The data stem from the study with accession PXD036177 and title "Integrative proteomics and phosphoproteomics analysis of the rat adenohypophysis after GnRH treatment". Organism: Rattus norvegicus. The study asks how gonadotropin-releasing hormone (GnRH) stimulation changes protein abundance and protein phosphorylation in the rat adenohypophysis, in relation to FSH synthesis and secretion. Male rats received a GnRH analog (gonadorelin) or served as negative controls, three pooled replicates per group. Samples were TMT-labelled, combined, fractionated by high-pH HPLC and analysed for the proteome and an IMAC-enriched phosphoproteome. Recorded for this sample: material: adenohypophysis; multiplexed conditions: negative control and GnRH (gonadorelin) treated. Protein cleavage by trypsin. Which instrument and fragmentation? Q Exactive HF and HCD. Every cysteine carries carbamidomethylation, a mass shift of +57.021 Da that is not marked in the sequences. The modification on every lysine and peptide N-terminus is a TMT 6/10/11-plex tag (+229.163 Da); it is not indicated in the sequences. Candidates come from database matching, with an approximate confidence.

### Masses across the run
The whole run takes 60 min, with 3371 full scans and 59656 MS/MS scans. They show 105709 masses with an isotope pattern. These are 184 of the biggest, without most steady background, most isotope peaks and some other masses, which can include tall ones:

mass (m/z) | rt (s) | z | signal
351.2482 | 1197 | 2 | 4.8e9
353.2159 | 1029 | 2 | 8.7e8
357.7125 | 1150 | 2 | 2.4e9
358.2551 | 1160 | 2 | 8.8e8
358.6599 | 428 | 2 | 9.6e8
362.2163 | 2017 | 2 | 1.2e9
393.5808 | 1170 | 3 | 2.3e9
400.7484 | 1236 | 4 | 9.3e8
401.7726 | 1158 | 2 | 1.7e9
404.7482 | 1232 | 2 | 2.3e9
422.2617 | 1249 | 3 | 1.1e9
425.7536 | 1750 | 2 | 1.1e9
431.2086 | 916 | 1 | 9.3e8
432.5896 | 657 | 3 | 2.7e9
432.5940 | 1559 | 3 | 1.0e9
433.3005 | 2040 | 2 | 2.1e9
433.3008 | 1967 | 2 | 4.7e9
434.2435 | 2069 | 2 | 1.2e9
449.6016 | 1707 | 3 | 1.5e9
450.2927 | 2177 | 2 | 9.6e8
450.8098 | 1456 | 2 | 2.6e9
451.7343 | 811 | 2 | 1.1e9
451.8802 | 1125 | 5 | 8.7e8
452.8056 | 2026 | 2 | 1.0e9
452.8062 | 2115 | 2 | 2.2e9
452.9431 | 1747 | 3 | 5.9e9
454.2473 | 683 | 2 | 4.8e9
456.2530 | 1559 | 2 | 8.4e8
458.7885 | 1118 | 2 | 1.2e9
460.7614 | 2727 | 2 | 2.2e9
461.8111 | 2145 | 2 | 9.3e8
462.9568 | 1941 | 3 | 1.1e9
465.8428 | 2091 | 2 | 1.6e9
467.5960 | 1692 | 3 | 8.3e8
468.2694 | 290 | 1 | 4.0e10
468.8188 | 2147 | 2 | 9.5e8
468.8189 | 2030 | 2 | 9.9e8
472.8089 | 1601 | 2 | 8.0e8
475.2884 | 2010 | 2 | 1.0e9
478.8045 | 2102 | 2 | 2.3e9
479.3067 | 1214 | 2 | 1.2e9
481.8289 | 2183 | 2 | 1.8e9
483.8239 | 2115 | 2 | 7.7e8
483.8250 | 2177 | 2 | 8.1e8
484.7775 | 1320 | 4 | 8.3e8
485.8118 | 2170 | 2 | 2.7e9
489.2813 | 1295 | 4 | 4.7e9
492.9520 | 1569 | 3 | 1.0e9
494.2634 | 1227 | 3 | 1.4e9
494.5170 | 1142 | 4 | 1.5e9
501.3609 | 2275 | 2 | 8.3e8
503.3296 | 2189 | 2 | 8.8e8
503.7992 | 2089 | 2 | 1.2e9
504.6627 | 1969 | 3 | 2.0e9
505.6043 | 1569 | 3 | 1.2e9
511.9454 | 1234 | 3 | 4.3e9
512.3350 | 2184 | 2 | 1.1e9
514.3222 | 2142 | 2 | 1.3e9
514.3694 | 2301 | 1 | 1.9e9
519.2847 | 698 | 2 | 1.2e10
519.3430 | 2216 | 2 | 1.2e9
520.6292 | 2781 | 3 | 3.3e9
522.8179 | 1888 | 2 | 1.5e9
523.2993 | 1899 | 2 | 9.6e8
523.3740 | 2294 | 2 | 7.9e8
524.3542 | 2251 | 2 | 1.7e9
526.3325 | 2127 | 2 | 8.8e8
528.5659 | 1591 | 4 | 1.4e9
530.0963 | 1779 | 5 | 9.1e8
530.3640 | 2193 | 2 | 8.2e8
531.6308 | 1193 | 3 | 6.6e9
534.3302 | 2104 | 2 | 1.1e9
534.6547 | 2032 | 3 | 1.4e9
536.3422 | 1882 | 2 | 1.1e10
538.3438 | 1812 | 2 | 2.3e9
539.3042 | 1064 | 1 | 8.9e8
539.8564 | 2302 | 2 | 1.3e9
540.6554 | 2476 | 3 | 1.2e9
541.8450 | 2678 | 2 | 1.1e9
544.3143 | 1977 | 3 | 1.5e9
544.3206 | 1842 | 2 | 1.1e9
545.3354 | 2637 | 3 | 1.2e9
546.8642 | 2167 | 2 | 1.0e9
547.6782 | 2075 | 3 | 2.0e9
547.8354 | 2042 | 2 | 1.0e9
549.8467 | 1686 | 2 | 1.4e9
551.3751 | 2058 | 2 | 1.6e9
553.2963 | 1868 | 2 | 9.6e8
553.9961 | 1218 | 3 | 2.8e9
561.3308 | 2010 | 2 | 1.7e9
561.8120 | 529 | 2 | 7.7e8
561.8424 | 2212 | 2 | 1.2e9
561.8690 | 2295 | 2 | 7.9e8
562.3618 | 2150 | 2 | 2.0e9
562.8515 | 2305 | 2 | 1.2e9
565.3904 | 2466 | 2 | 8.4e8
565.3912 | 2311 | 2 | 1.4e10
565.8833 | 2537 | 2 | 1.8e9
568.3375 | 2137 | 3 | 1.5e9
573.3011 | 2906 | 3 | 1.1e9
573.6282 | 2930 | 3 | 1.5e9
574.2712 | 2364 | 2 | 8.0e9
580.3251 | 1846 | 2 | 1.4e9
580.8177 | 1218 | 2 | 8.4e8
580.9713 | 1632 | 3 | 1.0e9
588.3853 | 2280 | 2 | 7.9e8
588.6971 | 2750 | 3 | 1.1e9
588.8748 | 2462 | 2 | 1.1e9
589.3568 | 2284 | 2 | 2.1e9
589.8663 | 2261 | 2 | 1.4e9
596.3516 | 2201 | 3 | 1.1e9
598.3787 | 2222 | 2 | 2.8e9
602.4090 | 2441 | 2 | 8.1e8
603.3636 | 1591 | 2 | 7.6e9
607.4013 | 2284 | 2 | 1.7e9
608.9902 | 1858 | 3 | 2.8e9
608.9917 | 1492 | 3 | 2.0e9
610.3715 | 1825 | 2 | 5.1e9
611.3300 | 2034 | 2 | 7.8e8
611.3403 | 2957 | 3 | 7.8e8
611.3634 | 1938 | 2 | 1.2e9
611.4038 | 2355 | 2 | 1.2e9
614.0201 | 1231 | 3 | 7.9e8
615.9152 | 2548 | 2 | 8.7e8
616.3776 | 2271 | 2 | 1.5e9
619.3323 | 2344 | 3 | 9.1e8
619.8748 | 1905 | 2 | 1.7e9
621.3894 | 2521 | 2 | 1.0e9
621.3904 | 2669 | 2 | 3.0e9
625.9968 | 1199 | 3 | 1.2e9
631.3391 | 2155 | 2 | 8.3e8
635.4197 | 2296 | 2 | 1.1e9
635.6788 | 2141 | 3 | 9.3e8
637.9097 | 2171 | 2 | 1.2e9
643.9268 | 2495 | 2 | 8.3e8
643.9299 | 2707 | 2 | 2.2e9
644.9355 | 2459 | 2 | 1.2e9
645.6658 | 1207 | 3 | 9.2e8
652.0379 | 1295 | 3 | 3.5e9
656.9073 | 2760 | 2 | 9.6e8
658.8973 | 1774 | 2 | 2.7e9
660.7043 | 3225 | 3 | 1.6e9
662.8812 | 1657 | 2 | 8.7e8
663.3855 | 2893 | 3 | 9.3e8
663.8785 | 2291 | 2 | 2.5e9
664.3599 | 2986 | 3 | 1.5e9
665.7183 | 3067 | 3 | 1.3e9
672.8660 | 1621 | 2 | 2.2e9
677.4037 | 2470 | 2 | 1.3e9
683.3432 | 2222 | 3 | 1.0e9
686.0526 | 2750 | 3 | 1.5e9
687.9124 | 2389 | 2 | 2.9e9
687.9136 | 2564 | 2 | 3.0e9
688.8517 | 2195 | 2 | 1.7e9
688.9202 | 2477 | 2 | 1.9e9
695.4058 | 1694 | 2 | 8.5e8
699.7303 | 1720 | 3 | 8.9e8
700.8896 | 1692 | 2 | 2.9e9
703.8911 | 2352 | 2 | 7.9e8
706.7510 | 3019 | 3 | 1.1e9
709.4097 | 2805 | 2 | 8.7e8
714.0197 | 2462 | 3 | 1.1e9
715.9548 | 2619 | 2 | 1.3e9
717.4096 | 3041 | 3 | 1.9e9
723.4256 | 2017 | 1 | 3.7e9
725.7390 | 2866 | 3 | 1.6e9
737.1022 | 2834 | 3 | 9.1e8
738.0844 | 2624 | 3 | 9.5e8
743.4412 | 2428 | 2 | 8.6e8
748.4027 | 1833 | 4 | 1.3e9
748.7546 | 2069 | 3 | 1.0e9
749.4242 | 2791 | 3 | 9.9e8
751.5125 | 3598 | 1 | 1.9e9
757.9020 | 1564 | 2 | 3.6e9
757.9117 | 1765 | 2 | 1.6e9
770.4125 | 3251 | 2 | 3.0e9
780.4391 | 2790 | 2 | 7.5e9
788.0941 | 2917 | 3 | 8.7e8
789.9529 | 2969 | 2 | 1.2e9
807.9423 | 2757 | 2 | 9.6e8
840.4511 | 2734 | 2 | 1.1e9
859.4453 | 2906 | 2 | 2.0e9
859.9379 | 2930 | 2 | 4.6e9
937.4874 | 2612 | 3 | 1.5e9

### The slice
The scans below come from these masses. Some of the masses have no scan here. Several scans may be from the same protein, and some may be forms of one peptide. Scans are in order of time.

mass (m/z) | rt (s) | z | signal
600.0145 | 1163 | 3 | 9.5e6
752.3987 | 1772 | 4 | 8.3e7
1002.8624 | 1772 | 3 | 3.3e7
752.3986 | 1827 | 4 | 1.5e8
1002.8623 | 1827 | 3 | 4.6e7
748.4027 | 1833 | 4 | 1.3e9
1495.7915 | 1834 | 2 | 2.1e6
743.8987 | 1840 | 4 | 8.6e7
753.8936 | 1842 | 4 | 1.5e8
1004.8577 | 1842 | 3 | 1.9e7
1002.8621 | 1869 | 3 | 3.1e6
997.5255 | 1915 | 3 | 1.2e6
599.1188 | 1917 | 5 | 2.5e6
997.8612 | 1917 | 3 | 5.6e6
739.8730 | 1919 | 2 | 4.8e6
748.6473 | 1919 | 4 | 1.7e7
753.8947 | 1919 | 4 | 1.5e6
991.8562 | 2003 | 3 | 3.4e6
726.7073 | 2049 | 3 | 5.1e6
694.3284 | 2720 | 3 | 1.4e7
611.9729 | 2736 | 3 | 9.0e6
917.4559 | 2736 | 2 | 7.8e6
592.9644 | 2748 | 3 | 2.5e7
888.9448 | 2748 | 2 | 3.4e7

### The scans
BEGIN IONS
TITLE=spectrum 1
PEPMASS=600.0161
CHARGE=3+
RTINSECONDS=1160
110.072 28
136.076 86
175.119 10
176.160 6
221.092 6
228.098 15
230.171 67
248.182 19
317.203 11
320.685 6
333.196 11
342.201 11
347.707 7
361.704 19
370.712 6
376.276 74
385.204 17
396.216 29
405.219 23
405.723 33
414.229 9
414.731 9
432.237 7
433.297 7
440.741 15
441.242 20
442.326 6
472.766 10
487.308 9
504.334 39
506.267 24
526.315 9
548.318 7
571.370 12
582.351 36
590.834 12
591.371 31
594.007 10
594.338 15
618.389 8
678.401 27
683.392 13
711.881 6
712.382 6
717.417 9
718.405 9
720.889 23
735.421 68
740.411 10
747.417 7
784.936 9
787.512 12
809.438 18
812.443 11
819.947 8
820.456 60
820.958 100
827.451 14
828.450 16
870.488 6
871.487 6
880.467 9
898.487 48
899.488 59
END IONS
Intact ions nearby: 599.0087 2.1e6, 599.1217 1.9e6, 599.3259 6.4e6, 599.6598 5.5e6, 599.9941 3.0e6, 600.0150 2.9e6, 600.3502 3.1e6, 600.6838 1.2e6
Candidates, best first: no reliable match

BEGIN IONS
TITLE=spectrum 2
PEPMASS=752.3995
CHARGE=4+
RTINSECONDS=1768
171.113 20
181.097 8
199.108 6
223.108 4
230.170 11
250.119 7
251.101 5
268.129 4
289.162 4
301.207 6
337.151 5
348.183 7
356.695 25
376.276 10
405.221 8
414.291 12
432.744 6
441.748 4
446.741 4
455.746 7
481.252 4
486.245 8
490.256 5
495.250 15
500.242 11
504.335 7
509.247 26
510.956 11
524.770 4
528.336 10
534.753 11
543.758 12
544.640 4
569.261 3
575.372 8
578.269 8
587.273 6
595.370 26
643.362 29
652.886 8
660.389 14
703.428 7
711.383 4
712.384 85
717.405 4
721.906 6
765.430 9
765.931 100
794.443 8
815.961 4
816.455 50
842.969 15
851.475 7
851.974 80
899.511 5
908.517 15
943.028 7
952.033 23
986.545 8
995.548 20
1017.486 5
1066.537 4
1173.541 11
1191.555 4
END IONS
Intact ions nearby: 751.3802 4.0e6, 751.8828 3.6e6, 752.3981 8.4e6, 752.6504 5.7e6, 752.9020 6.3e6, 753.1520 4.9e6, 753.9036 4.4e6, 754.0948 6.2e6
Candidates, best first: {"AINDCP(+15.99)TSSLATPEDKEQAQK": "75%"}
Peak identities: 171.113 (int. TP-CO), 181.097 (int. TP-H2O), 199.108 (int. TP), 230.170 (intact tag), 301.207 (b1), 376.276 (y1), 414.291 (b2), 504.335 (y2), 510.956 (y9+++), 528.336 (b3), 544.640 (y10+++), 575.372 (y3), 595.370 (y6++), 643.362 (b4), 652.886 (y7++), 703.428 (y4), 717.405 (y8++), 765.931 (y9++), 816.455 (y10++), 842.969 (y11-H2O++), 851.974 (y11++), 899.511 (y12-H2O++), 908.517 (y12++), 943.028 (y13-H2O++), 952.033 (y13++), 986.545 (y14-H2O++), 995.548 (y14++), 1017.486 (b7), 1173.541 (b9-H2O), 1191.555 (b9)

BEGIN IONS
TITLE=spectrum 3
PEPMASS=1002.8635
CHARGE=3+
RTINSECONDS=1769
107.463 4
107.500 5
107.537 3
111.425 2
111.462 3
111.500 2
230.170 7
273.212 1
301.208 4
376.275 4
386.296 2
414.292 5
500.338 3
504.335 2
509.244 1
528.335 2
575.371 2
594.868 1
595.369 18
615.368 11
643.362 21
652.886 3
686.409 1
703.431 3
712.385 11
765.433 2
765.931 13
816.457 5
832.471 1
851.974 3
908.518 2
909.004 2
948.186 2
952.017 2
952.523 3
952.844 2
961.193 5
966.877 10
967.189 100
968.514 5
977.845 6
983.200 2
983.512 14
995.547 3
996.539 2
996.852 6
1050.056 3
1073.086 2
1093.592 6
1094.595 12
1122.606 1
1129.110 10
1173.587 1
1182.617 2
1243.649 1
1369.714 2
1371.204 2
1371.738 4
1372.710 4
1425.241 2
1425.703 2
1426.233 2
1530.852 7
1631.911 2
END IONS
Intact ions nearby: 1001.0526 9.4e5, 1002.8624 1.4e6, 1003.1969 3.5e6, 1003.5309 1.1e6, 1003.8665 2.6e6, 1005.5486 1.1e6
Candidates, best first: {"AINDCP(+15.99)TSSLATPEDKEQAQK": "75%"}
Peak identities: 230.170 (intact tag), 273.212 (a1), 301.208 (b1), 376.275 (y1), 386.296 (a2), 414.292 (b2), 500.338 (a3), 504.335 (y2), 528.335 (b3), 575.371 (y3), 595.369 (y6++), 615.368 (a4), 643.362 (b4), 652.886 (y7++), 686.409 (y4-NH3), 703.431 (y4), 765.931 (y9++), 816.457 (y10++), 832.471 (y5), 851.974 (y11++), 908.518 (y12++), 995.547 (y14++), 996.852 (parent-H2O+++), 1093.592 (y16-H2O++), 1182.617 (y17++), 1530.852 (y9), 1631.911 (y10)

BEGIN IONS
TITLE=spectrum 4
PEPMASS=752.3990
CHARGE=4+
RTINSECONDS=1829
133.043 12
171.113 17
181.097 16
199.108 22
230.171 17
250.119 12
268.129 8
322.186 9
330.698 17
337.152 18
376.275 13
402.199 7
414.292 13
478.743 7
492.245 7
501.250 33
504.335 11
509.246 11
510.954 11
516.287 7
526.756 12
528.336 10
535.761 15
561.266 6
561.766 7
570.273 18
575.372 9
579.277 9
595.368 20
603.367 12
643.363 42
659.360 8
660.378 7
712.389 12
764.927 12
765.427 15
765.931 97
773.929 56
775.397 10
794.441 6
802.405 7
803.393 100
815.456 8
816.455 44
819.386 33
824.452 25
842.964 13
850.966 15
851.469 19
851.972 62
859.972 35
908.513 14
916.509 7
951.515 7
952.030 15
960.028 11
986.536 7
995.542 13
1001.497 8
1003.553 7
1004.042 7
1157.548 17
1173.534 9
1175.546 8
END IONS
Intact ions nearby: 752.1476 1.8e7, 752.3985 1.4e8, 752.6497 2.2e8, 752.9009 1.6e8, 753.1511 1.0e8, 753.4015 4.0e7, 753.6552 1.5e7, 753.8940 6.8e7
Candidates, best first: {"AINDCPTSSLATP(+15.99)EDKEQAQK": "65%"}
Peak identities: 133.043 (Imm-C(cam)), 171.113 (int. PT-CO), 181.097 (int. PT-H2O), 199.108 (int. PT), 230.171 (intact tag), 376.275 (y1), 414.292 (b2), 504.335 (y2), 516.287 (y9+++), 528.336 (b3), 575.372 (y3), 595.368 (y6++), 643.363 (b4), 764.927 (y9-H2O++), 765.427 (y9-H2O++ 13C), 773.929 (y9++), 775.397 (a5), 803.393 (b5), 815.456 (y5-NH3), 824.452 (y10++), 850.966 (y11-H2O++), 851.469 (y11-H2O++ 13C), 859.972 (y11++), 916.509 (y12++), 951.515 (y13-NH3++), 960.028 (y13++), 1001.497 (b7), 1003.553 (y14++), 1157.548 (b9-H2O), 1175.546 (b9)

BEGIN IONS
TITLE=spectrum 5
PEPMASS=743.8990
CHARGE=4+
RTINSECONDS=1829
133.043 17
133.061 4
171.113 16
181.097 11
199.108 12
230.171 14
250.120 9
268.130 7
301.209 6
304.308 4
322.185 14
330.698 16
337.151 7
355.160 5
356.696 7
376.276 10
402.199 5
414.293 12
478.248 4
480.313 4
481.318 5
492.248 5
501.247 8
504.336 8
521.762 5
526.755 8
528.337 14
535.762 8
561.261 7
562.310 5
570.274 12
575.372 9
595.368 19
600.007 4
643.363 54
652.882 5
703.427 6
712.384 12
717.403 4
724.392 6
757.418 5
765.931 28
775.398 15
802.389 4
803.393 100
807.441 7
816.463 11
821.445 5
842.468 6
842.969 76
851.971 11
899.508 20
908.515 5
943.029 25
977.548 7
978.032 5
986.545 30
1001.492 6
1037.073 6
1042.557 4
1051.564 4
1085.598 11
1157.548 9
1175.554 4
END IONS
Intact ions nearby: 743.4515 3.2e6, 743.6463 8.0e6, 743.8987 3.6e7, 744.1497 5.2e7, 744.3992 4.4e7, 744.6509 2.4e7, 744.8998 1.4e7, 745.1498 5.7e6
Candidates, best first: {"AINDCPTSSLAT(-18.01)PEDKEQAQK": "70%", "AINDCPTSS(-18.01)LATPEDKEQAQK": "10%", "AINDCPTS(-18.01)SLATPEDKEQAQK": "5%"}
The doubt is over which residue is modified.
Peak identities for the first candidate: 133.043 (Imm-C(cam)), 171.113 (int. PT-CO), 181.097 (int. T(-18.01)P), 199.108 (int. PT), 230.171 (intact tag), 301.209 (b1), 376.276 (y1), 414.293 (b2), 504.336 (y2), 528.337 (b3), 562.310 (y11+++), 575.372 (y3), 595.368 (y6++), 600.007 (y12+++), 643.363 (b4), 652.882 (y7++), 703.427 (y4), 717.403 (y8++), 757.418 (y9-NH3++), 765.931 (y9++), 775.398 (a5), 803.393 (b5), 807.441 (y10++), 842.969 (y11++), 899.508 (y12++), 943.029 (y13++), 977.548 (y14-H2O++), 978.032 (y14-NH3++), 986.545 (y14++), 1001.492 (b7), 1037.073 (y15++), 1085.598 (y16++), 1157.548 (b9-H2O), 1175.554 (b9)

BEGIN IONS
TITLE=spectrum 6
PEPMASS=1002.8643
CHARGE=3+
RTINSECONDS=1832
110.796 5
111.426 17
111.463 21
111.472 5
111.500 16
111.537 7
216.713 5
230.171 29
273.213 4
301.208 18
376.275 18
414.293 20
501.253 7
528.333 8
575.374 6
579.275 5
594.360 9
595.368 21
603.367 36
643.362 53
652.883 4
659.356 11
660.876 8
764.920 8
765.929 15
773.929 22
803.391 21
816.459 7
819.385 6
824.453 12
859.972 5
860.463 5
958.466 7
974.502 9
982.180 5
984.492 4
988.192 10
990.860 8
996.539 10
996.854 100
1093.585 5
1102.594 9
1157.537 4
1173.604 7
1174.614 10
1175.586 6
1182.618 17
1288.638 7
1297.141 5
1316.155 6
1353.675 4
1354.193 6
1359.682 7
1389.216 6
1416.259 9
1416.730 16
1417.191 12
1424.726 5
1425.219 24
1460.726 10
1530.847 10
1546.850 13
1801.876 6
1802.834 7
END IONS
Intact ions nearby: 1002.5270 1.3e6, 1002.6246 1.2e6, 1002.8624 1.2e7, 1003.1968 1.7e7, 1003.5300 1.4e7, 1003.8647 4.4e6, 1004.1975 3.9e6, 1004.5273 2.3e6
Candidates, best first: {"AINDCPTSSLATP(+15.99)EDKEQAQK": "70%"}
Peak identities: 230.171 (intact tag), 273.213 (a1), 301.208 (b1), 376.275 (y1), 414.293 (b2), 528.333 (b3), 575.374 (y3), 595.368 (y6++), 643.362 (b4), 652.883 (y7++), 764.920 (y9-H2O++), 773.929 (y9++), 803.391 (b5), 824.453 (y10++), 859.972 (y11++), 996.854 (parent-H2O+++), 1093.585 (y16-H2O++), 1102.594 (y16++), 1157.537 (b9-H2O), 1173.604 (y17-H2O++), 1182.618 (y17++), 1288.638 (b10), 1297.141 (y19++), 1316.155 (b20++), 1353.675 (y20++), 1359.682 (b11), 1460.726 (b12), 1546.850 (y9)

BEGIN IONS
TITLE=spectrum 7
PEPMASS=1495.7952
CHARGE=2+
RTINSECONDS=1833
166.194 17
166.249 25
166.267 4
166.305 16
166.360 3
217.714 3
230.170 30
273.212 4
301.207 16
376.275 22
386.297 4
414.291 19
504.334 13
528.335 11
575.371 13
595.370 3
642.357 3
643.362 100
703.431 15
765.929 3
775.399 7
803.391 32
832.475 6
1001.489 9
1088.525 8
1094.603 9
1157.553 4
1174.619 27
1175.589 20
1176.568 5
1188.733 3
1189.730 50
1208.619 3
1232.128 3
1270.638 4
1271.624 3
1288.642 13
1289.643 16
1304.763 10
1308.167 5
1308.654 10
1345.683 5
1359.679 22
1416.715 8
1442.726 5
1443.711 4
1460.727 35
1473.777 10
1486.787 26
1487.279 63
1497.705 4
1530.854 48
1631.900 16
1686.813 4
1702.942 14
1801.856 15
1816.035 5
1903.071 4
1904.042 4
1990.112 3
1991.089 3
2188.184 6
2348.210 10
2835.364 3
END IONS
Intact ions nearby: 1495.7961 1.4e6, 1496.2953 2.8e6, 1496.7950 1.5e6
Candidates, best first: {"AINDCPTSSLATPEDKEQAQK": "99%"}
Peak identities: 230.170 (intact tag), 273.212 (a1), 301.207 (b1), 376.275 (y1), 386.297 (a2), 414.291 (b2), 504.334 (y2), 528.335 (b3), 575.371 (y3), 643.362 (b4), 703.431 (y4), 775.399 (a5), 803.391 (b5), 832.475 (y5), 1001.489 (b7), 1088.525 (b8), 1094.603 (y16++), 1157.553 (b9-H2O), 1174.619 (y17++), 1189.730 (y6), 1208.619 (b18++), 1232.128 (y18++), 1270.638 (b10-H2O), 1271.624 (b10-NH3), 1288.642 (b10), 1289.643 (b10 13C), 1304.763 (y7), 1308.167 (b20++), 1345.683 (y20++), 1359.679 (b11), 1442.726 (b12-H2O), 1443.711 (b12-NH3), 1460.727 (b12), 1486.787 (parent-H2O++), 1487.279 (parent-NH3++), 1530.854 (y9), 1631.900 (y10), 1686.813 (b14), 1702.942 (y11), 1801.856 (b15), 1816.035 (y12), 1903.071 (y13), 1990.112 (y14), 2188.184 (y16), 2348.210 (y17)

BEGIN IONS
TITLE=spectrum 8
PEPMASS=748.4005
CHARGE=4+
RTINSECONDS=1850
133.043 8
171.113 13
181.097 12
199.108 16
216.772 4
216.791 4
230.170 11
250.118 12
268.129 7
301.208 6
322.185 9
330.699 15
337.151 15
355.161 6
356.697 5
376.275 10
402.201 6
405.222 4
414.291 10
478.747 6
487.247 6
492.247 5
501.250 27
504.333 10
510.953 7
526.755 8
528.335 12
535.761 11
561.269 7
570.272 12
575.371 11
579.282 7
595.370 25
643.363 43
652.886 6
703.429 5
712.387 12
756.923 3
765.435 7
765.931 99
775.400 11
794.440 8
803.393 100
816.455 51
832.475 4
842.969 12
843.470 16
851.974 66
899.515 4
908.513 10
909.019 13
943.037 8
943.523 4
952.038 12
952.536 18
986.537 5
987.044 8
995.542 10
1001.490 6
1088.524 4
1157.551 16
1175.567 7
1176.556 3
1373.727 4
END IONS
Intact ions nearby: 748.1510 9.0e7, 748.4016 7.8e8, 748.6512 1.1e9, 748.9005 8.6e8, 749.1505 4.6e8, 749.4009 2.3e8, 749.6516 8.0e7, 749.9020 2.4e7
The same neutral mass as scan 7, at another charge and at about the same time. The peaks in common include that scan's b5, b7, b8, y1, y2, y3, y4 and y5.
Candidates, best first: {"AINDCPTSSLATPEDKEQAQK": "99%"}
Peak identities: 133.043 (Imm-C(cam)), 171.113 (int. PT-CO), 181.097 (int. PT-H2O), 199.108 (int. PT), 230.170 (intact tag), 301.208 (b1), 376.275 (y1), 414.291 (b2), 504.333 (y2), 510.953 (y9+++), 528.335 (b3), 575.371 (y3), 595.370 (y6++), 643.363 (b4), 652.886 (y7++), 703.429 (y4), 756.923 (y9-H2O++), 765.931 (y9++), 775.400 (a5), 803.393 (b5), 816.455 (y10++), 832.475 (y5), 842.969 (y11-H2O++), 843.470 (y11-NH3++), 851.974 (y11++), 899.515 (y12-H2O++), 908.513 (y12++), 909.019 (y12++ 13C), 943.037 (y13-H2O++), 943.523 (y13-NH3++), 952.038 (y13++), 952.536 (y13++ 13C), 986.537 (y14-H2O++), 987.044 (y14-NH3++), 995.542 (y14++), 1001.490 (b7), 1088.524 (b8), 1157.551 (b9-H2O), 1175.567 (b9)

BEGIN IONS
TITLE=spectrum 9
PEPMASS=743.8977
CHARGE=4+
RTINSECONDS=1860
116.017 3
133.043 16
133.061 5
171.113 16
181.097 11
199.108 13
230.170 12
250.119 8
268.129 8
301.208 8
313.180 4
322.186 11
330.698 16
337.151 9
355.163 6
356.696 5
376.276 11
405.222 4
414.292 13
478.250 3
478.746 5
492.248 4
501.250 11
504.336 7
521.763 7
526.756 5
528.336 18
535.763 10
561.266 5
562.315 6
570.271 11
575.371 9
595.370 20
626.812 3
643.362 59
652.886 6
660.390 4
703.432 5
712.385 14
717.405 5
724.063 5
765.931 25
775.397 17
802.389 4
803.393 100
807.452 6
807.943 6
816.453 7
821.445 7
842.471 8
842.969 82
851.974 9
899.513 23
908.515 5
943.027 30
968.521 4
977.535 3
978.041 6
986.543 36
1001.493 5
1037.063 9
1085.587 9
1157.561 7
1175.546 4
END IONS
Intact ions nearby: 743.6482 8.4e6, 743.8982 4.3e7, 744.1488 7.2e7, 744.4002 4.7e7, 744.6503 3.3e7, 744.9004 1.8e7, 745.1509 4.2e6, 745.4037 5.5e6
Candidates, best first: none found

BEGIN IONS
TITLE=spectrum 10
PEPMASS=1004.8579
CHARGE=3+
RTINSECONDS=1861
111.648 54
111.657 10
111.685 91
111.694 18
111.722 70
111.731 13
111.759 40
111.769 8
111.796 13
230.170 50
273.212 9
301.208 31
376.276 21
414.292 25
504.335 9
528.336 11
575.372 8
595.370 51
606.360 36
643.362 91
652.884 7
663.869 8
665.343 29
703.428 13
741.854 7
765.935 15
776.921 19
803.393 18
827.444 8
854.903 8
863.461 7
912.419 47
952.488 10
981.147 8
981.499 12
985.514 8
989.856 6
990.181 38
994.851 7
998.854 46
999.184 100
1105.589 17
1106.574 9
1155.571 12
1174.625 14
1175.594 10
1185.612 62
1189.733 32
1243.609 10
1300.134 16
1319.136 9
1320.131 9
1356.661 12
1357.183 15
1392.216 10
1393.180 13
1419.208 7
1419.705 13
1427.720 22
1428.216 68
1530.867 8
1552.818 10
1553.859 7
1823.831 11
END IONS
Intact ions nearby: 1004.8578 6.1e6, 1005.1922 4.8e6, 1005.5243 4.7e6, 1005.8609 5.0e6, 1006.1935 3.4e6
Compared with scan 7, this peptide measures about 21.98 Da heavier. Recurring here: that scan's b3, b4, b5, y1, y2, y3, y4 and y6. Moved by the same mass, divided by the ion's charge: that scan's b15 to 1823.831, b20++ to 1319.136, y16++ to 1105.589, y17++ to 1185.612.
Candidates, best first: {"AINDCPTSSLATPEDKEQAQK, carrying a sodium ion in place of a proton (+21.982 Da) at an undetermined site": "90%"}
Peak identities: 230.170 (intact tag), 273.212 (a1), 301.208 (b1), 376.276 (y1), 414.292 (b2), 504.335 (y2), 528.336 (b3), 575.372 (y3), 595.370 (y6++), 643.362 (b4), 652.884 (y7++), 703.428 (y4), 776.921 (y9++), 803.393 (b5), 827.444 (y10++), 998.854 (parent-H2O+++), 999.184 (parent-NH3+++), 1105.589 (y16++), 1155.571 (b17++), 1185.612 (y17++), 1189.733 (y6), 1300.134 (y19++), 1319.136 (b20++), 1823.831 (b15)

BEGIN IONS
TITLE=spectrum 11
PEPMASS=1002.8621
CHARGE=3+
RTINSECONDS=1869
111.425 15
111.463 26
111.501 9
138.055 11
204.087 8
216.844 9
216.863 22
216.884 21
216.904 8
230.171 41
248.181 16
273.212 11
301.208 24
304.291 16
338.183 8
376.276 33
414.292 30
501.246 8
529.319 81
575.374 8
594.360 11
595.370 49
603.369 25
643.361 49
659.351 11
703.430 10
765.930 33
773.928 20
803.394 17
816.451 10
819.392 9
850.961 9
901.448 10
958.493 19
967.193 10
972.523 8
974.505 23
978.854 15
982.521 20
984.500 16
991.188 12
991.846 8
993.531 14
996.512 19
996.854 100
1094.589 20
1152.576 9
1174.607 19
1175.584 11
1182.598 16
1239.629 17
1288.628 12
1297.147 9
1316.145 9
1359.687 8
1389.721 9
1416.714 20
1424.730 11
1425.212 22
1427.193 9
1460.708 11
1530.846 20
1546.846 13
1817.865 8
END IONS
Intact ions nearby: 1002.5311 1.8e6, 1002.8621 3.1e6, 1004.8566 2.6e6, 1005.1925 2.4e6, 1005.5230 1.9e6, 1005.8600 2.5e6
Against scan 7, the neutral mass is about 15.99 Da heavier. Recurring here: scan 7's b2, b4, b5, b10, b11, y1, y3 and y4. Moved by the same mass, divided by the ion's charge: scan 7's b20++ to 1316.145, y9 to 1546.846, y17++ to 1182.598.
Candidates, best first: {"AINDCPTSSLATP(+15.99)EDKEQAQK": "65%"}
Peak identities: 230.171 (intact tag), 273.212 (a1), 301.208 (b1), 376.276 (y1), 414.292 (b2), 575.374 (y3), 595.370 (y6++), 643.361 (b4), 703.430 (y4), 773.928 (y9++), 803.394 (b5), 850.961 (y11-H2O++), 996.854 (parent-H2O+++), 1152.576 (b17++), 1182.598 (y17++), 1288.628 (b10), 1297.147 (y19++), 1316.145 (b20++), 1359.687 (b11), 1546.846 (y9)

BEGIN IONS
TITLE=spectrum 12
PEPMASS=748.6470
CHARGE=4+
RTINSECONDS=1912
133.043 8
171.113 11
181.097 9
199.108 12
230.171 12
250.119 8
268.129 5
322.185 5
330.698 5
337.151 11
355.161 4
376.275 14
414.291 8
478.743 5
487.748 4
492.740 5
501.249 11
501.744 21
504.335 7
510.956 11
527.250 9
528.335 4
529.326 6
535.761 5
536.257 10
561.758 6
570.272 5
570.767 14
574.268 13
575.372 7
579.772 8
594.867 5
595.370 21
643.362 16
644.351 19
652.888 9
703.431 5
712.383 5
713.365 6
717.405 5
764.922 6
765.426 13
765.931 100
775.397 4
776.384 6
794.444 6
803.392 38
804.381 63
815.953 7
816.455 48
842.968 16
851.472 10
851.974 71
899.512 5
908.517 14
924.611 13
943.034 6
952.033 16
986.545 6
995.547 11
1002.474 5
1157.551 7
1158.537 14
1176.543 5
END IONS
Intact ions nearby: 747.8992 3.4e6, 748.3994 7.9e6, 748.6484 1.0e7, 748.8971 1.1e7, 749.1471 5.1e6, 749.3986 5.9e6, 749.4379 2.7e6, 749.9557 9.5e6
Candidates, best first: {"AIN(+0.98)DCPTSSLATPEDKEQAQK": "25%", "AINDCPTSSLATPEDKEQAQK via the M+1 peak": "5%"}
The extra dalton could be deamidation or an isotope peak.
Peak identities for the first candidate: 133.043 (Imm-C(cam)), 171.113 (int. PT-CO), 181.097 (int. PT-H2O), 199.108 (int. PT), 230.171 (intact tag), 376.275 (y1), 414.291 (b2), 504.335 (y2), 510.956 (y9+++), 575.372 (y3), 595.370 (y6++), 644.351 (b4), 652.888 (y7++), 703.431 (y4), 717.405 (y8++), 765.931 (y9++), 776.384 (a5), 804.381 (b5), 816.455 (y10++), 842.968 (y11-H2O++), 851.974 (y11++), 899.512 (y12-H2O++), 908.517 (y12++), 943.034 (y13-H2O++), 952.033 (y13++), 986.545 (y14-H2O++), 995.547 (y14++), 1002.474 (b7), 1158.537 (b9-H2O), 1176.543 (b9)

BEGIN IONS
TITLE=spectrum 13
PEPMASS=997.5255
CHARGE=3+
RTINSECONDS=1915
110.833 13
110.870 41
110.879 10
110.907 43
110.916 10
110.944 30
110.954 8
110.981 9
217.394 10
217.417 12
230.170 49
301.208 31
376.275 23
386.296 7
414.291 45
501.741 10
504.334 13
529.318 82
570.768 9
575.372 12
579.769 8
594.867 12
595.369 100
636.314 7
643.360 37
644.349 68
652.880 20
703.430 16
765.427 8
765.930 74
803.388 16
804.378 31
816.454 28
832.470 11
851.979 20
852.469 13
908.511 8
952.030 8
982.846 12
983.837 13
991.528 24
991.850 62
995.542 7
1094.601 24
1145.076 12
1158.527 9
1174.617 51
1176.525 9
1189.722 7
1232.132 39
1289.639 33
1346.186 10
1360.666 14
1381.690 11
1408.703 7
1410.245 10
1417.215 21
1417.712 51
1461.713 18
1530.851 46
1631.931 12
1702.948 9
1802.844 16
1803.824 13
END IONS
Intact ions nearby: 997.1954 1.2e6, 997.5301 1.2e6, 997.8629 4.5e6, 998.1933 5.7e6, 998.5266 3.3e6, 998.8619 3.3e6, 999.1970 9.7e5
The same neutral mass as scan 8, in a different charge state. Shared peaks include that scan's y6++, y7++, y9++, y10++, y11++, y12++, y13++ and y14++.
Candidates, best first: {"AINDCPTSSLATPEDKEQAQK": "90%"}
Peak identities: 230.170 (intact tag), 301.208 (b1), 376.275 (y1), 386.296 (a2), 414.291 (b2), 504.334 (y2), 575.372 (y3), 595.369 (y6++), 643.360 (b4), 652.880 (y7++), 703.430 (y4), 765.930 (y9++), 803.388 (b5), 816.454 (y10++), 832.470 (y5), 851.979 (y11++), 908.511 (y12++), 952.030 (y13++), 991.528 (parent-H2O+++), 991.850 (parent-NH3+++), 995.542 (y14++), 1094.601 (y16++), 1158.527 (b9-NH3), 1174.617 (y17++), 1189.722 (y6), 1232.132 (y18++), 1530.851 (y9), 1702.948 (y11)

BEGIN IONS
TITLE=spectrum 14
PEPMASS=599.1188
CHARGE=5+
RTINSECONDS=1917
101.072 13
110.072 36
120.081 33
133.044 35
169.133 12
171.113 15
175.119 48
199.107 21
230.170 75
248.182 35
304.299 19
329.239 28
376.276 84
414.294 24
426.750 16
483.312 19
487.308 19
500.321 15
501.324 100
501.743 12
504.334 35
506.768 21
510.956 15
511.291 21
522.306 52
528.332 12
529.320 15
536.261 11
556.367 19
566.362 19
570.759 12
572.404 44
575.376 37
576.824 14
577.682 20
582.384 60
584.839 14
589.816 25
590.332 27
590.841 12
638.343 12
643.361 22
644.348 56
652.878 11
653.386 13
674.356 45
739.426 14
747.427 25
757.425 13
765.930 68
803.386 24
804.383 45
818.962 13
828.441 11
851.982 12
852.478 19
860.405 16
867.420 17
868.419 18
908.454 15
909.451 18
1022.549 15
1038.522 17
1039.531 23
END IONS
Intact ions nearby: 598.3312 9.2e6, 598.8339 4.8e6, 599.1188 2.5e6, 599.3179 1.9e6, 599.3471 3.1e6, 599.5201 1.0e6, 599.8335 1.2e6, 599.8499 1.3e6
Against scan 7, the neutral mass is about 0.98 Da heavier. Recurring here: scan 7's b2, y1, y2 and y3. Shifted by that mass: scan 7's b3 to 529.320, b4 to 644.348, b5 to 804.383.
Candidates, best first: {"AIN(+0.98)DCPTSSLATPEDKEQAQK": "98%"}
Peak identities: 101.072 (Imm-Q), 133.044 (Imm-C(cam)), 230.170 (intact tag), 376.276 (y1), 414.294 (b2), 487.308 (y2-NH3), 501.324 (a3), 504.334 (y2), 510.956 (y9+++), 511.291 (y9+++ 13C), 529.320 (b3), 575.376 (y3), 644.348 (b4), 652.878 (y7++), 757.425 (y9-NH3++), 765.930 (y9++), 804.383 (b5), 851.982 (y11++), 852.478 (y11++ 13C)

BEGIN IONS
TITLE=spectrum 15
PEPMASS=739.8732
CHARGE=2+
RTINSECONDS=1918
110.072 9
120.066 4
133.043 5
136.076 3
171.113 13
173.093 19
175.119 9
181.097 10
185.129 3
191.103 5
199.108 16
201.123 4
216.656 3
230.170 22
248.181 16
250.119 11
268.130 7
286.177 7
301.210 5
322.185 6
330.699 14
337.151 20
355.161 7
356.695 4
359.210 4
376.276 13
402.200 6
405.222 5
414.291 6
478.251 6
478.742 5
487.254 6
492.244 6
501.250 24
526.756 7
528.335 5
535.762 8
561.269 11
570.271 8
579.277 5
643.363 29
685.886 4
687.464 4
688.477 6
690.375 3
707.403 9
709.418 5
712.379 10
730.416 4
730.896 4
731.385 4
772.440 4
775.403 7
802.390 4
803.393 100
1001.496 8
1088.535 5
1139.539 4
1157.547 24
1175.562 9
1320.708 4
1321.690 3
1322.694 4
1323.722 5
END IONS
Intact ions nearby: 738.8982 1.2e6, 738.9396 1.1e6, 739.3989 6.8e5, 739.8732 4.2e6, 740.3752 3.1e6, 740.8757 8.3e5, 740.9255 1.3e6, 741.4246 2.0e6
Relative to scan 13, this peptide measures about 1511.82 Da lighter. Recurring here: scan 13's b1, b2, b4 and b5.
Candidates, best first: {"AINDCPTSSLAT": "99%"}
Peak identities: 120.066 (y1), 133.043 (Imm-C(cam)), 173.093 (y2-H2O), 191.103 (y2), 230.170 (intact tag), 286.177 (y3-H2O), 301.210 (b1), 414.291 (b2), 478.251 (y5), 528.335 (b3), 643.363 (b4), 775.403 (a5), 803.393 (b5), 1001.496 (b7), 1088.535 (b8), 1157.547 (b9-H2O), 1175.562 (b9)

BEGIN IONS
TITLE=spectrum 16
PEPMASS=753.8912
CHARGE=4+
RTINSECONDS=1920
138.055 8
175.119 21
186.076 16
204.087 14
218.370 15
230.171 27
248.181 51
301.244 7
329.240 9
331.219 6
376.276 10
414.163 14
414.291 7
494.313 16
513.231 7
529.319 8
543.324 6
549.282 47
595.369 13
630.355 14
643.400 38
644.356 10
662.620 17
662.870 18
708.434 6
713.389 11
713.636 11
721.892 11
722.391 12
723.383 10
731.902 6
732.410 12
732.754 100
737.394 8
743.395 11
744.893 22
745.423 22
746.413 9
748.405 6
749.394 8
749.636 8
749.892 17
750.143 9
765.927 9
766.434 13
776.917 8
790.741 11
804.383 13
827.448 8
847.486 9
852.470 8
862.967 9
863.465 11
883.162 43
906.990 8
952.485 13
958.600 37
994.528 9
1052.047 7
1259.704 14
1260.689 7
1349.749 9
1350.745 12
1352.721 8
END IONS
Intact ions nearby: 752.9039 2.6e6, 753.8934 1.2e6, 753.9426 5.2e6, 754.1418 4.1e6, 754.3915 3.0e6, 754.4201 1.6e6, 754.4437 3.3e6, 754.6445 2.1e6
Candidates, best first: {"AINDCPTSSLATPEDKEQAQK with a sodium ion in place of a proton (+21.982 Da); the site is not settled": "40%"}
Peak identities: 230.171 (intact tag), 376.276 (y1), 414.291 (b2), 595.369 (y6++), 737.394 (y16+++), 749.394 (parent-H2O++++), 749.636 (parent-NH3++++), 749.892 (parent-NH3++++ 13C), 750.143 (parent-NH3++++ 13C2), 776.917 (y9++), 790.741 (y17+++), 827.448 (y10++), 862.967 (y11++), 863.465 (y11++ 13C)

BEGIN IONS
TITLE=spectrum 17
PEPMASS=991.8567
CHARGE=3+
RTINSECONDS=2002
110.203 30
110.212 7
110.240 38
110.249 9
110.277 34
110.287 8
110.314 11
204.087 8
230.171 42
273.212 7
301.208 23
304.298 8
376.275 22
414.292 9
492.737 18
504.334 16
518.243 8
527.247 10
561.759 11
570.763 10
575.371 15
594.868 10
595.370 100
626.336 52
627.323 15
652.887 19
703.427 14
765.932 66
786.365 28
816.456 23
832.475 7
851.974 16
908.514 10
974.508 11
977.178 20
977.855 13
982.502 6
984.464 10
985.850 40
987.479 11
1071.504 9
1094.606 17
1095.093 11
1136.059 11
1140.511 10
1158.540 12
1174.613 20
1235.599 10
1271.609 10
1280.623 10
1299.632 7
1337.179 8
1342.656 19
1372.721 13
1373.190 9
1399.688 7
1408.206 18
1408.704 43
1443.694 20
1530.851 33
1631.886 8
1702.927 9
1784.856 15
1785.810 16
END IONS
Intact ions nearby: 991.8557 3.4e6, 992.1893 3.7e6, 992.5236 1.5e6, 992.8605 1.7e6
Relative to scan 13, the neutral mass is about 17.01 Da lighter. Recurring here: that scan's y9, y9++, y10++, y11, y11++, y12++, y16++ and y17++. Moved by the same mass: that scan's b5 to 786.365.
Candidates, best first: {"AIN(-17.03)DCPTSSLATPEDKEQAQK": "75%"}
Peak identities: 230.171 (intact tag), 273.212 (a1), 301.208 (b1), 376.275 (y1), 414.292 (b2), 504.334 (y2), 575.371 (y3), 595.370 (y6++), 626.336 (b4), 652.887 (y7++), 703.427 (y4), 765.932 (y9++), 786.365 (b5), 816.456 (y10++), 832.475 (y5), 851.974 (y11++), 908.514 (y12++), 984.464 (b7), 985.850 (parent-H2O+++), 1071.504 (b8), 1094.606 (y16++), 1136.059 (b17++), 1140.511 (b9-H2O), 1158.540 (b9), 1174.613 (y17++), 1235.599 (b19++), 1271.609 (b10), 1280.623 (y19++), 1299.632 (b20++), 1337.179 (y20++), 1342.656 (b11), 1443.694 (b12), 1530.851 (y9), 1631.886 (y10), 1702.927 (y11)

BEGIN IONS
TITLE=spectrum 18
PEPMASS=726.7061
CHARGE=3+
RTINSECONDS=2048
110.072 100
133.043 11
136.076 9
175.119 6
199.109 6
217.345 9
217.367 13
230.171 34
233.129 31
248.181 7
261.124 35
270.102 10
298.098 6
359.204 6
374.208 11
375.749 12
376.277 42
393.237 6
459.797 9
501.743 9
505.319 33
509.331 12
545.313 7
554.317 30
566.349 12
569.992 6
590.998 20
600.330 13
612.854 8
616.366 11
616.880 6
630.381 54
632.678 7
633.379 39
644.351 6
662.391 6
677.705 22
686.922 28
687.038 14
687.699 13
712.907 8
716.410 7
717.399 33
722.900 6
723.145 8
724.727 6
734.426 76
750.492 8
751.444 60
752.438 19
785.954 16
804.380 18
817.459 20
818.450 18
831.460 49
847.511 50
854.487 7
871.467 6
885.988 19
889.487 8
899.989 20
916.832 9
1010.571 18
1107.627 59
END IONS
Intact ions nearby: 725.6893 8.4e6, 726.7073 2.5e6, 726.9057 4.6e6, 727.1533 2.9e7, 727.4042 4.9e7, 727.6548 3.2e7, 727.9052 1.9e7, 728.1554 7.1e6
Against scan 14, the neutral mass is about 813.46 Da lighter. Recurring here: scan 14's b4, b5 and y1. Shifted by that mass, divided by the ion's charge: scan 14's y9++ to 359.204 (y4++ here).
Candidates, best first: {"AIN(+0.98)DCPTSSLATPEDK": "85%"}
Peak identities: 133.043 (Imm-C(cam)), 230.171 (intact tag), 359.204 (y4++), 376.277 (y1), 644.351 (b4), 717.399 (y4), 804.380 (b5), 818.450 (y5), 889.487 (y6)

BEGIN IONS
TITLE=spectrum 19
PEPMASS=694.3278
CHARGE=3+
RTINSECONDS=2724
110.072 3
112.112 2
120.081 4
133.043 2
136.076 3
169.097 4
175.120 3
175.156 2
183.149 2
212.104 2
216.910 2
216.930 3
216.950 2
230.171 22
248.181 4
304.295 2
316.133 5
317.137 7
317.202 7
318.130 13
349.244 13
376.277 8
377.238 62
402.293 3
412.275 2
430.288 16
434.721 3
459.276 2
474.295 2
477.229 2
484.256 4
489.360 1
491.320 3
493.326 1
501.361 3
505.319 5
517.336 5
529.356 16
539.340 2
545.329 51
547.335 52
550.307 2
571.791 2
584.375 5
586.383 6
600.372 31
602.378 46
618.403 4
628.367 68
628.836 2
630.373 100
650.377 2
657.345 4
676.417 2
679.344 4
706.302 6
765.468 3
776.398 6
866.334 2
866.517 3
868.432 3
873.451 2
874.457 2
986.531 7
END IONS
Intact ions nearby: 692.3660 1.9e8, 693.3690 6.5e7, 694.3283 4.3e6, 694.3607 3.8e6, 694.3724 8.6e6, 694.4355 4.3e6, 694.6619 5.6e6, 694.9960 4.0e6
Candidates, best first: {"CSGGDCQTPLPELFDR": "75%"}
Peak identities: 120.081 (Imm-F), 133.043 (Imm-C(cam)), 175.120 (y1), 230.171 (intact tag), 477.229 (b2), 550.307 (y4), 679.344 (y5), 706.302 (b5), 776.398 (y6), 866.334 (b6), 986.531 (y8)

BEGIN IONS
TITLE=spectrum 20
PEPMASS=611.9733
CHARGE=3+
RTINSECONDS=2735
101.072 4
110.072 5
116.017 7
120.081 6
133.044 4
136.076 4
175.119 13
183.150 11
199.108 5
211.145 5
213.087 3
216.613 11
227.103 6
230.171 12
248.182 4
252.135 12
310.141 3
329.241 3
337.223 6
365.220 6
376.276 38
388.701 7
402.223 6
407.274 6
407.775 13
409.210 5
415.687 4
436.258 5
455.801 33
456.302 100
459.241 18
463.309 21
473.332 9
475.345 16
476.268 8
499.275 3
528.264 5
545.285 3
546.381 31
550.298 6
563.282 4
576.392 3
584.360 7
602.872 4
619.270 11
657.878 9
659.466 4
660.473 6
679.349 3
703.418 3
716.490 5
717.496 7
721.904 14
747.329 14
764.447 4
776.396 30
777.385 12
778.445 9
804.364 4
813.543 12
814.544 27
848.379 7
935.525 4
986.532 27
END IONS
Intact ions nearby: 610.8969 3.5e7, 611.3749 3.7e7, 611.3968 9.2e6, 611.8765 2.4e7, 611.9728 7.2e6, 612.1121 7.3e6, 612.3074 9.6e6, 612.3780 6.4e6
Candidates, best first: {"GGDCQTPLPELFDR": "99%"}
Peak identities: 101.072 (Imm-Q), 120.081 (Imm-F), 133.044 (Imm-C(cam)), 175.119 (y1), 230.171 (intact tag), 388.701 (y6++), 459.241 (b3), 550.298 (y4), 619.270 (b4), 679.349 (y5), 747.329 (b5), 776.396 (y6), 848.379 (b6), 986.532 (y8)

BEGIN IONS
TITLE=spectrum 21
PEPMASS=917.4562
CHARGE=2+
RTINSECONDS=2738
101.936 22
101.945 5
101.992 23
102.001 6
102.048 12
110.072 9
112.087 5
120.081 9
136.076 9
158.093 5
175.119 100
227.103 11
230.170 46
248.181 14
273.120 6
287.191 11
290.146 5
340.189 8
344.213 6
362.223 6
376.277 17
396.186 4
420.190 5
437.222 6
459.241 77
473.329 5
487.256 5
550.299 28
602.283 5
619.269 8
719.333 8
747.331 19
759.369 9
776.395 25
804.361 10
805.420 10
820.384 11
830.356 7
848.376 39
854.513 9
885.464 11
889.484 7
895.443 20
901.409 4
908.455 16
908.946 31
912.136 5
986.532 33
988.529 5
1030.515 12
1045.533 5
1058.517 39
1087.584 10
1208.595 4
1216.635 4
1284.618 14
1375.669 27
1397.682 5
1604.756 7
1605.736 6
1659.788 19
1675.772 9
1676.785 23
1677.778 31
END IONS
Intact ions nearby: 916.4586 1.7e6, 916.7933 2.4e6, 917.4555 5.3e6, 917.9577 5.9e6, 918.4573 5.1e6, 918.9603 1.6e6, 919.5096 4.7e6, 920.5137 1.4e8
Same neutral mass as scan 20, in a different charge state and at about the same time. The peaks in common include scan 20's b3, b4, b5, b6, y1, y4, y6 and y8.
Candidates, best first: {"GGDCQTPLPELFDR": "99%"}
Peak identities: 112.087 (Imm-R-NH3), 120.081 (Imm-F), 158.093 (y1-NH3), 175.119 (y1), 227.103 (int. PE), 230.170 (intact tag), 273.120 (y2-NH3), 287.191 (b1), 290.146 (y2), 340.189 (int. LPE), 344.213 (b2), 420.190 (y3-NH3), 459.241 (b3), 487.256 (int. PELF), 550.299 (y4), 602.283 (int. PELFD), 619.269 (b4), 719.333 (a5), 747.331 (b5), 759.369 (y6-NH3), 776.395 (y6), 820.384 (a6), 848.376 (b6), 889.484 (y7), 908.455 (parent-H2O++), 908.946 (parent-NH3++), 986.532 (y8), 1030.515 (a8), 1058.517 (b8), 1087.584 (y9), 1284.618 (b10), 1375.669 (y11), 1397.682 (b11), 1659.788 (b13)

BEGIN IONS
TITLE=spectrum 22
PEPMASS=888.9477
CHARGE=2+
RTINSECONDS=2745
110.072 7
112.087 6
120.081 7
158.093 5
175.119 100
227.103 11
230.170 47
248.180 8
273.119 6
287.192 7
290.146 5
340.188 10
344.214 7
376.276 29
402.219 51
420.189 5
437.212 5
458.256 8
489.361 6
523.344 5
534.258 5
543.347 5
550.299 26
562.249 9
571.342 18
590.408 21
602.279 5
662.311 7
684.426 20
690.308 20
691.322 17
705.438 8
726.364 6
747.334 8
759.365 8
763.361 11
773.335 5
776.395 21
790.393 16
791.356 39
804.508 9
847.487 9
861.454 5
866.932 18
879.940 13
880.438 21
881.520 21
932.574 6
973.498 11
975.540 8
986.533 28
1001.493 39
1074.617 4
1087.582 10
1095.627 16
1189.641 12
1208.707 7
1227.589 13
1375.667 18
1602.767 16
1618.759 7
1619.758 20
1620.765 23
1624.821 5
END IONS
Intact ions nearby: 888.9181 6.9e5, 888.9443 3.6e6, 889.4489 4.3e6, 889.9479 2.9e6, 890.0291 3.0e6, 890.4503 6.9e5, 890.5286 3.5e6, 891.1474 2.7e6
Relative to scan 21, this peptide measures about 57.02 Da lighter. Shared peaks include scan 21's b1, y1, y2, y4, y6, y8, y9 and y11. Shifted by that mass: that scan's b3 to 402.219 (b2 here), b4 to 562.249 (b3 here), b5 to 690.308 (b4 here), b6 to 791.356 (b5 here), b8 to 1001.493 (b7 here).
Candidates, best first: {"GDCQTPLPELFDR": "99%"}
Peak identities: 112.087 (Imm-R-NH3), 120.081 (Imm-F), 158.093 (y1-NH3), 175.119 (y1), 227.103 (int. PE), 230.170 (intact tag), 273.119 (y2-NH3), 287.192 (b1), 290.146 (y2), 340.188 (int. LPE), 402.219 (b2), 420.189 (y3-NH3), 437.212 (y3), 534.258 (a3), 550.299 (y4), 562.249 (b3), 602.279 (int. PELFD), 662.311 (y5-NH3), 690.308 (b4), 759.365 (y6-NH3), 763.361 (a5), 776.395 (y6), 791.356 (b5), 879.940 (parent-H2O++), 880.438 (parent-NH3++), 973.498 (a7), 986.533 (y8), 1001.493 (b7), 1087.582 (y9), 1227.589 (b9), 1375.667 (y11), 1602.767 (b12)

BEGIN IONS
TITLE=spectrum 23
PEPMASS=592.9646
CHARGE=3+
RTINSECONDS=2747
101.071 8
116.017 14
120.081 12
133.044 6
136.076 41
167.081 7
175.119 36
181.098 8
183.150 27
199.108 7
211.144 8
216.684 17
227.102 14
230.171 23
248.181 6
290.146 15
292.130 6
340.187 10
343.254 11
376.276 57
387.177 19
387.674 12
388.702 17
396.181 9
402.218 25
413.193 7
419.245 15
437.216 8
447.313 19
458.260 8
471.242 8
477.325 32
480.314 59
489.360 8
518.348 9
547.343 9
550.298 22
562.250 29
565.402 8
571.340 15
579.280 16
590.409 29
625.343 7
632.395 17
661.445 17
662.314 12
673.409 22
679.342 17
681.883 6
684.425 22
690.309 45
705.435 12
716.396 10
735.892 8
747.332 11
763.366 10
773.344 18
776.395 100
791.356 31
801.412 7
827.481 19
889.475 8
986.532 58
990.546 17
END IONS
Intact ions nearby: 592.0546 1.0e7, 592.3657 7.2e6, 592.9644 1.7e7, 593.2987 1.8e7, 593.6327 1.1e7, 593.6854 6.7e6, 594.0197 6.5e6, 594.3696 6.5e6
The same neutral mass as scan 22, in a different charge state and at about the same time. The peaks in common include that scan's b4, b5, y1, y2, y3, y4, y6 and y8.
Candidates, best first: {"GDCQTPLPELFDR": "99%"}
Peak identities: 101.071 (Imm-Q), 120.081 (Imm-F), 133.044 (Imm-C(cam)), 175.119 (y1), 230.171 (intact tag), 290.146 (y2), 340.187 (int. LPE), 388.702 (y6++), 402.218 (b2), 437.216 (y3), 550.298 (y4), 562.250 (b3), 662.314 (y5-NH3), 679.342 (y5), 690.309 (b4), 763.366 (a5), 773.344 (b5-H2O), 776.395 (y6), 791.356 (b5), 889.475 (y7), 986.532 (y8)

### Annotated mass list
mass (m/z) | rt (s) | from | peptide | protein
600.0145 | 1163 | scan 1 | unknown | -
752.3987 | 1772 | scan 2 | AINDCP(+15.99)TSSLATPEDKEQAQK (uncertain) | Prl, if the peptide is right
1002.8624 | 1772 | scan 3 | AINDCP(+15.99)TSSLATPEDKEQAQK (uncertain) | Prl, if the peptide is right
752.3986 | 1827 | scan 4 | AINDCPTSSLATP(+15.99)EDKEQAQK (uncertain) | Prl, if the peptide is right
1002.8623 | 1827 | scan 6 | AINDCPTSSLATP(+15.99)EDKEQAQK (uncertain) | Prl, if the peptide is right
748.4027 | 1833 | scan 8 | AINDCPTSSLATPEDKEQAQK | Prl
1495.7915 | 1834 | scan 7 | AINDCPTSSLATPEDKEQAQK | Prl
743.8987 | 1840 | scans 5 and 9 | AINDCPTSSLAT(-18.01)PEDKEQAQK (site uncertain) | Prl
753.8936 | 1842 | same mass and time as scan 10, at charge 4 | AINDCPTSSLATPEDKEQAQK plus a sodium ion in place of a proton (+21.982 Da), site not determined | Prl
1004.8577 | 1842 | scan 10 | AINDCPTSSLATPEDKEQAQK plus a sodium ion in place of a proton (+21.982 Da), site not determined | Prl
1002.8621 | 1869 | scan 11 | AINDCPTSSLATP(+15.99)EDKEQAQK (uncertain) | Prl, if the peptide is right
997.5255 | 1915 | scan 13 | AINDCPTSSLATPEDKEQAQK | Prl
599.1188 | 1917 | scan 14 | AIN(+0.98)DCPTSSLATPEDKEQAQK | Prl
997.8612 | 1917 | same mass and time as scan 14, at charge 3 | AIN(+0.98)DCPTSSLATPEDKEQAQK | Prl
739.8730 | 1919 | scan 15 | AINDCPTSSLAT | Prl
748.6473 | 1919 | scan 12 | AIN(+0.98)DCPTSSLATPEDKEQAQK (only a guess) | Prl, if the peptide is right
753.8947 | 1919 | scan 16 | AINDCPTSSLATPEDKEQAQK plus a sodium ion in place of a proton (+21.982 Da), site not determined (only a guess) | Prl, if the peptide is right
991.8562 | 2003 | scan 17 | AIN(-17.03)DCPTSSLATPEDKEQAQK (uncertain) | Prl, if the peptide is right
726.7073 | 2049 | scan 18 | AIN(+0.98)DCPTSSLATPEDK | Prl
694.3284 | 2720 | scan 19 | CSGGDCQTPLPELFDR (uncertain) | Prl, if the peptide is right
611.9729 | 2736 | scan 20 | GGDCQTPLPELFDR | Prl
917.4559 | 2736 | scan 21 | GGDCQTPLPELFDR | Prl
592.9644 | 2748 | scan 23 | GDCQTPLPELFDR | Prl
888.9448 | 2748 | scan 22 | GDCQTPLPELFDR | Prl

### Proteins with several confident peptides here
- Scans 5, 7, 8, 10, 13, 14, 15, 18, 20, 21, 22 and 23: 5 peptides of Prolactin (Prl, P01237). These scans cover residues 35-48 and 81-101 of its 226 residues. Scans 2, 3, 4, 6, 11, 12, 16, 17 and 19 may belong here too.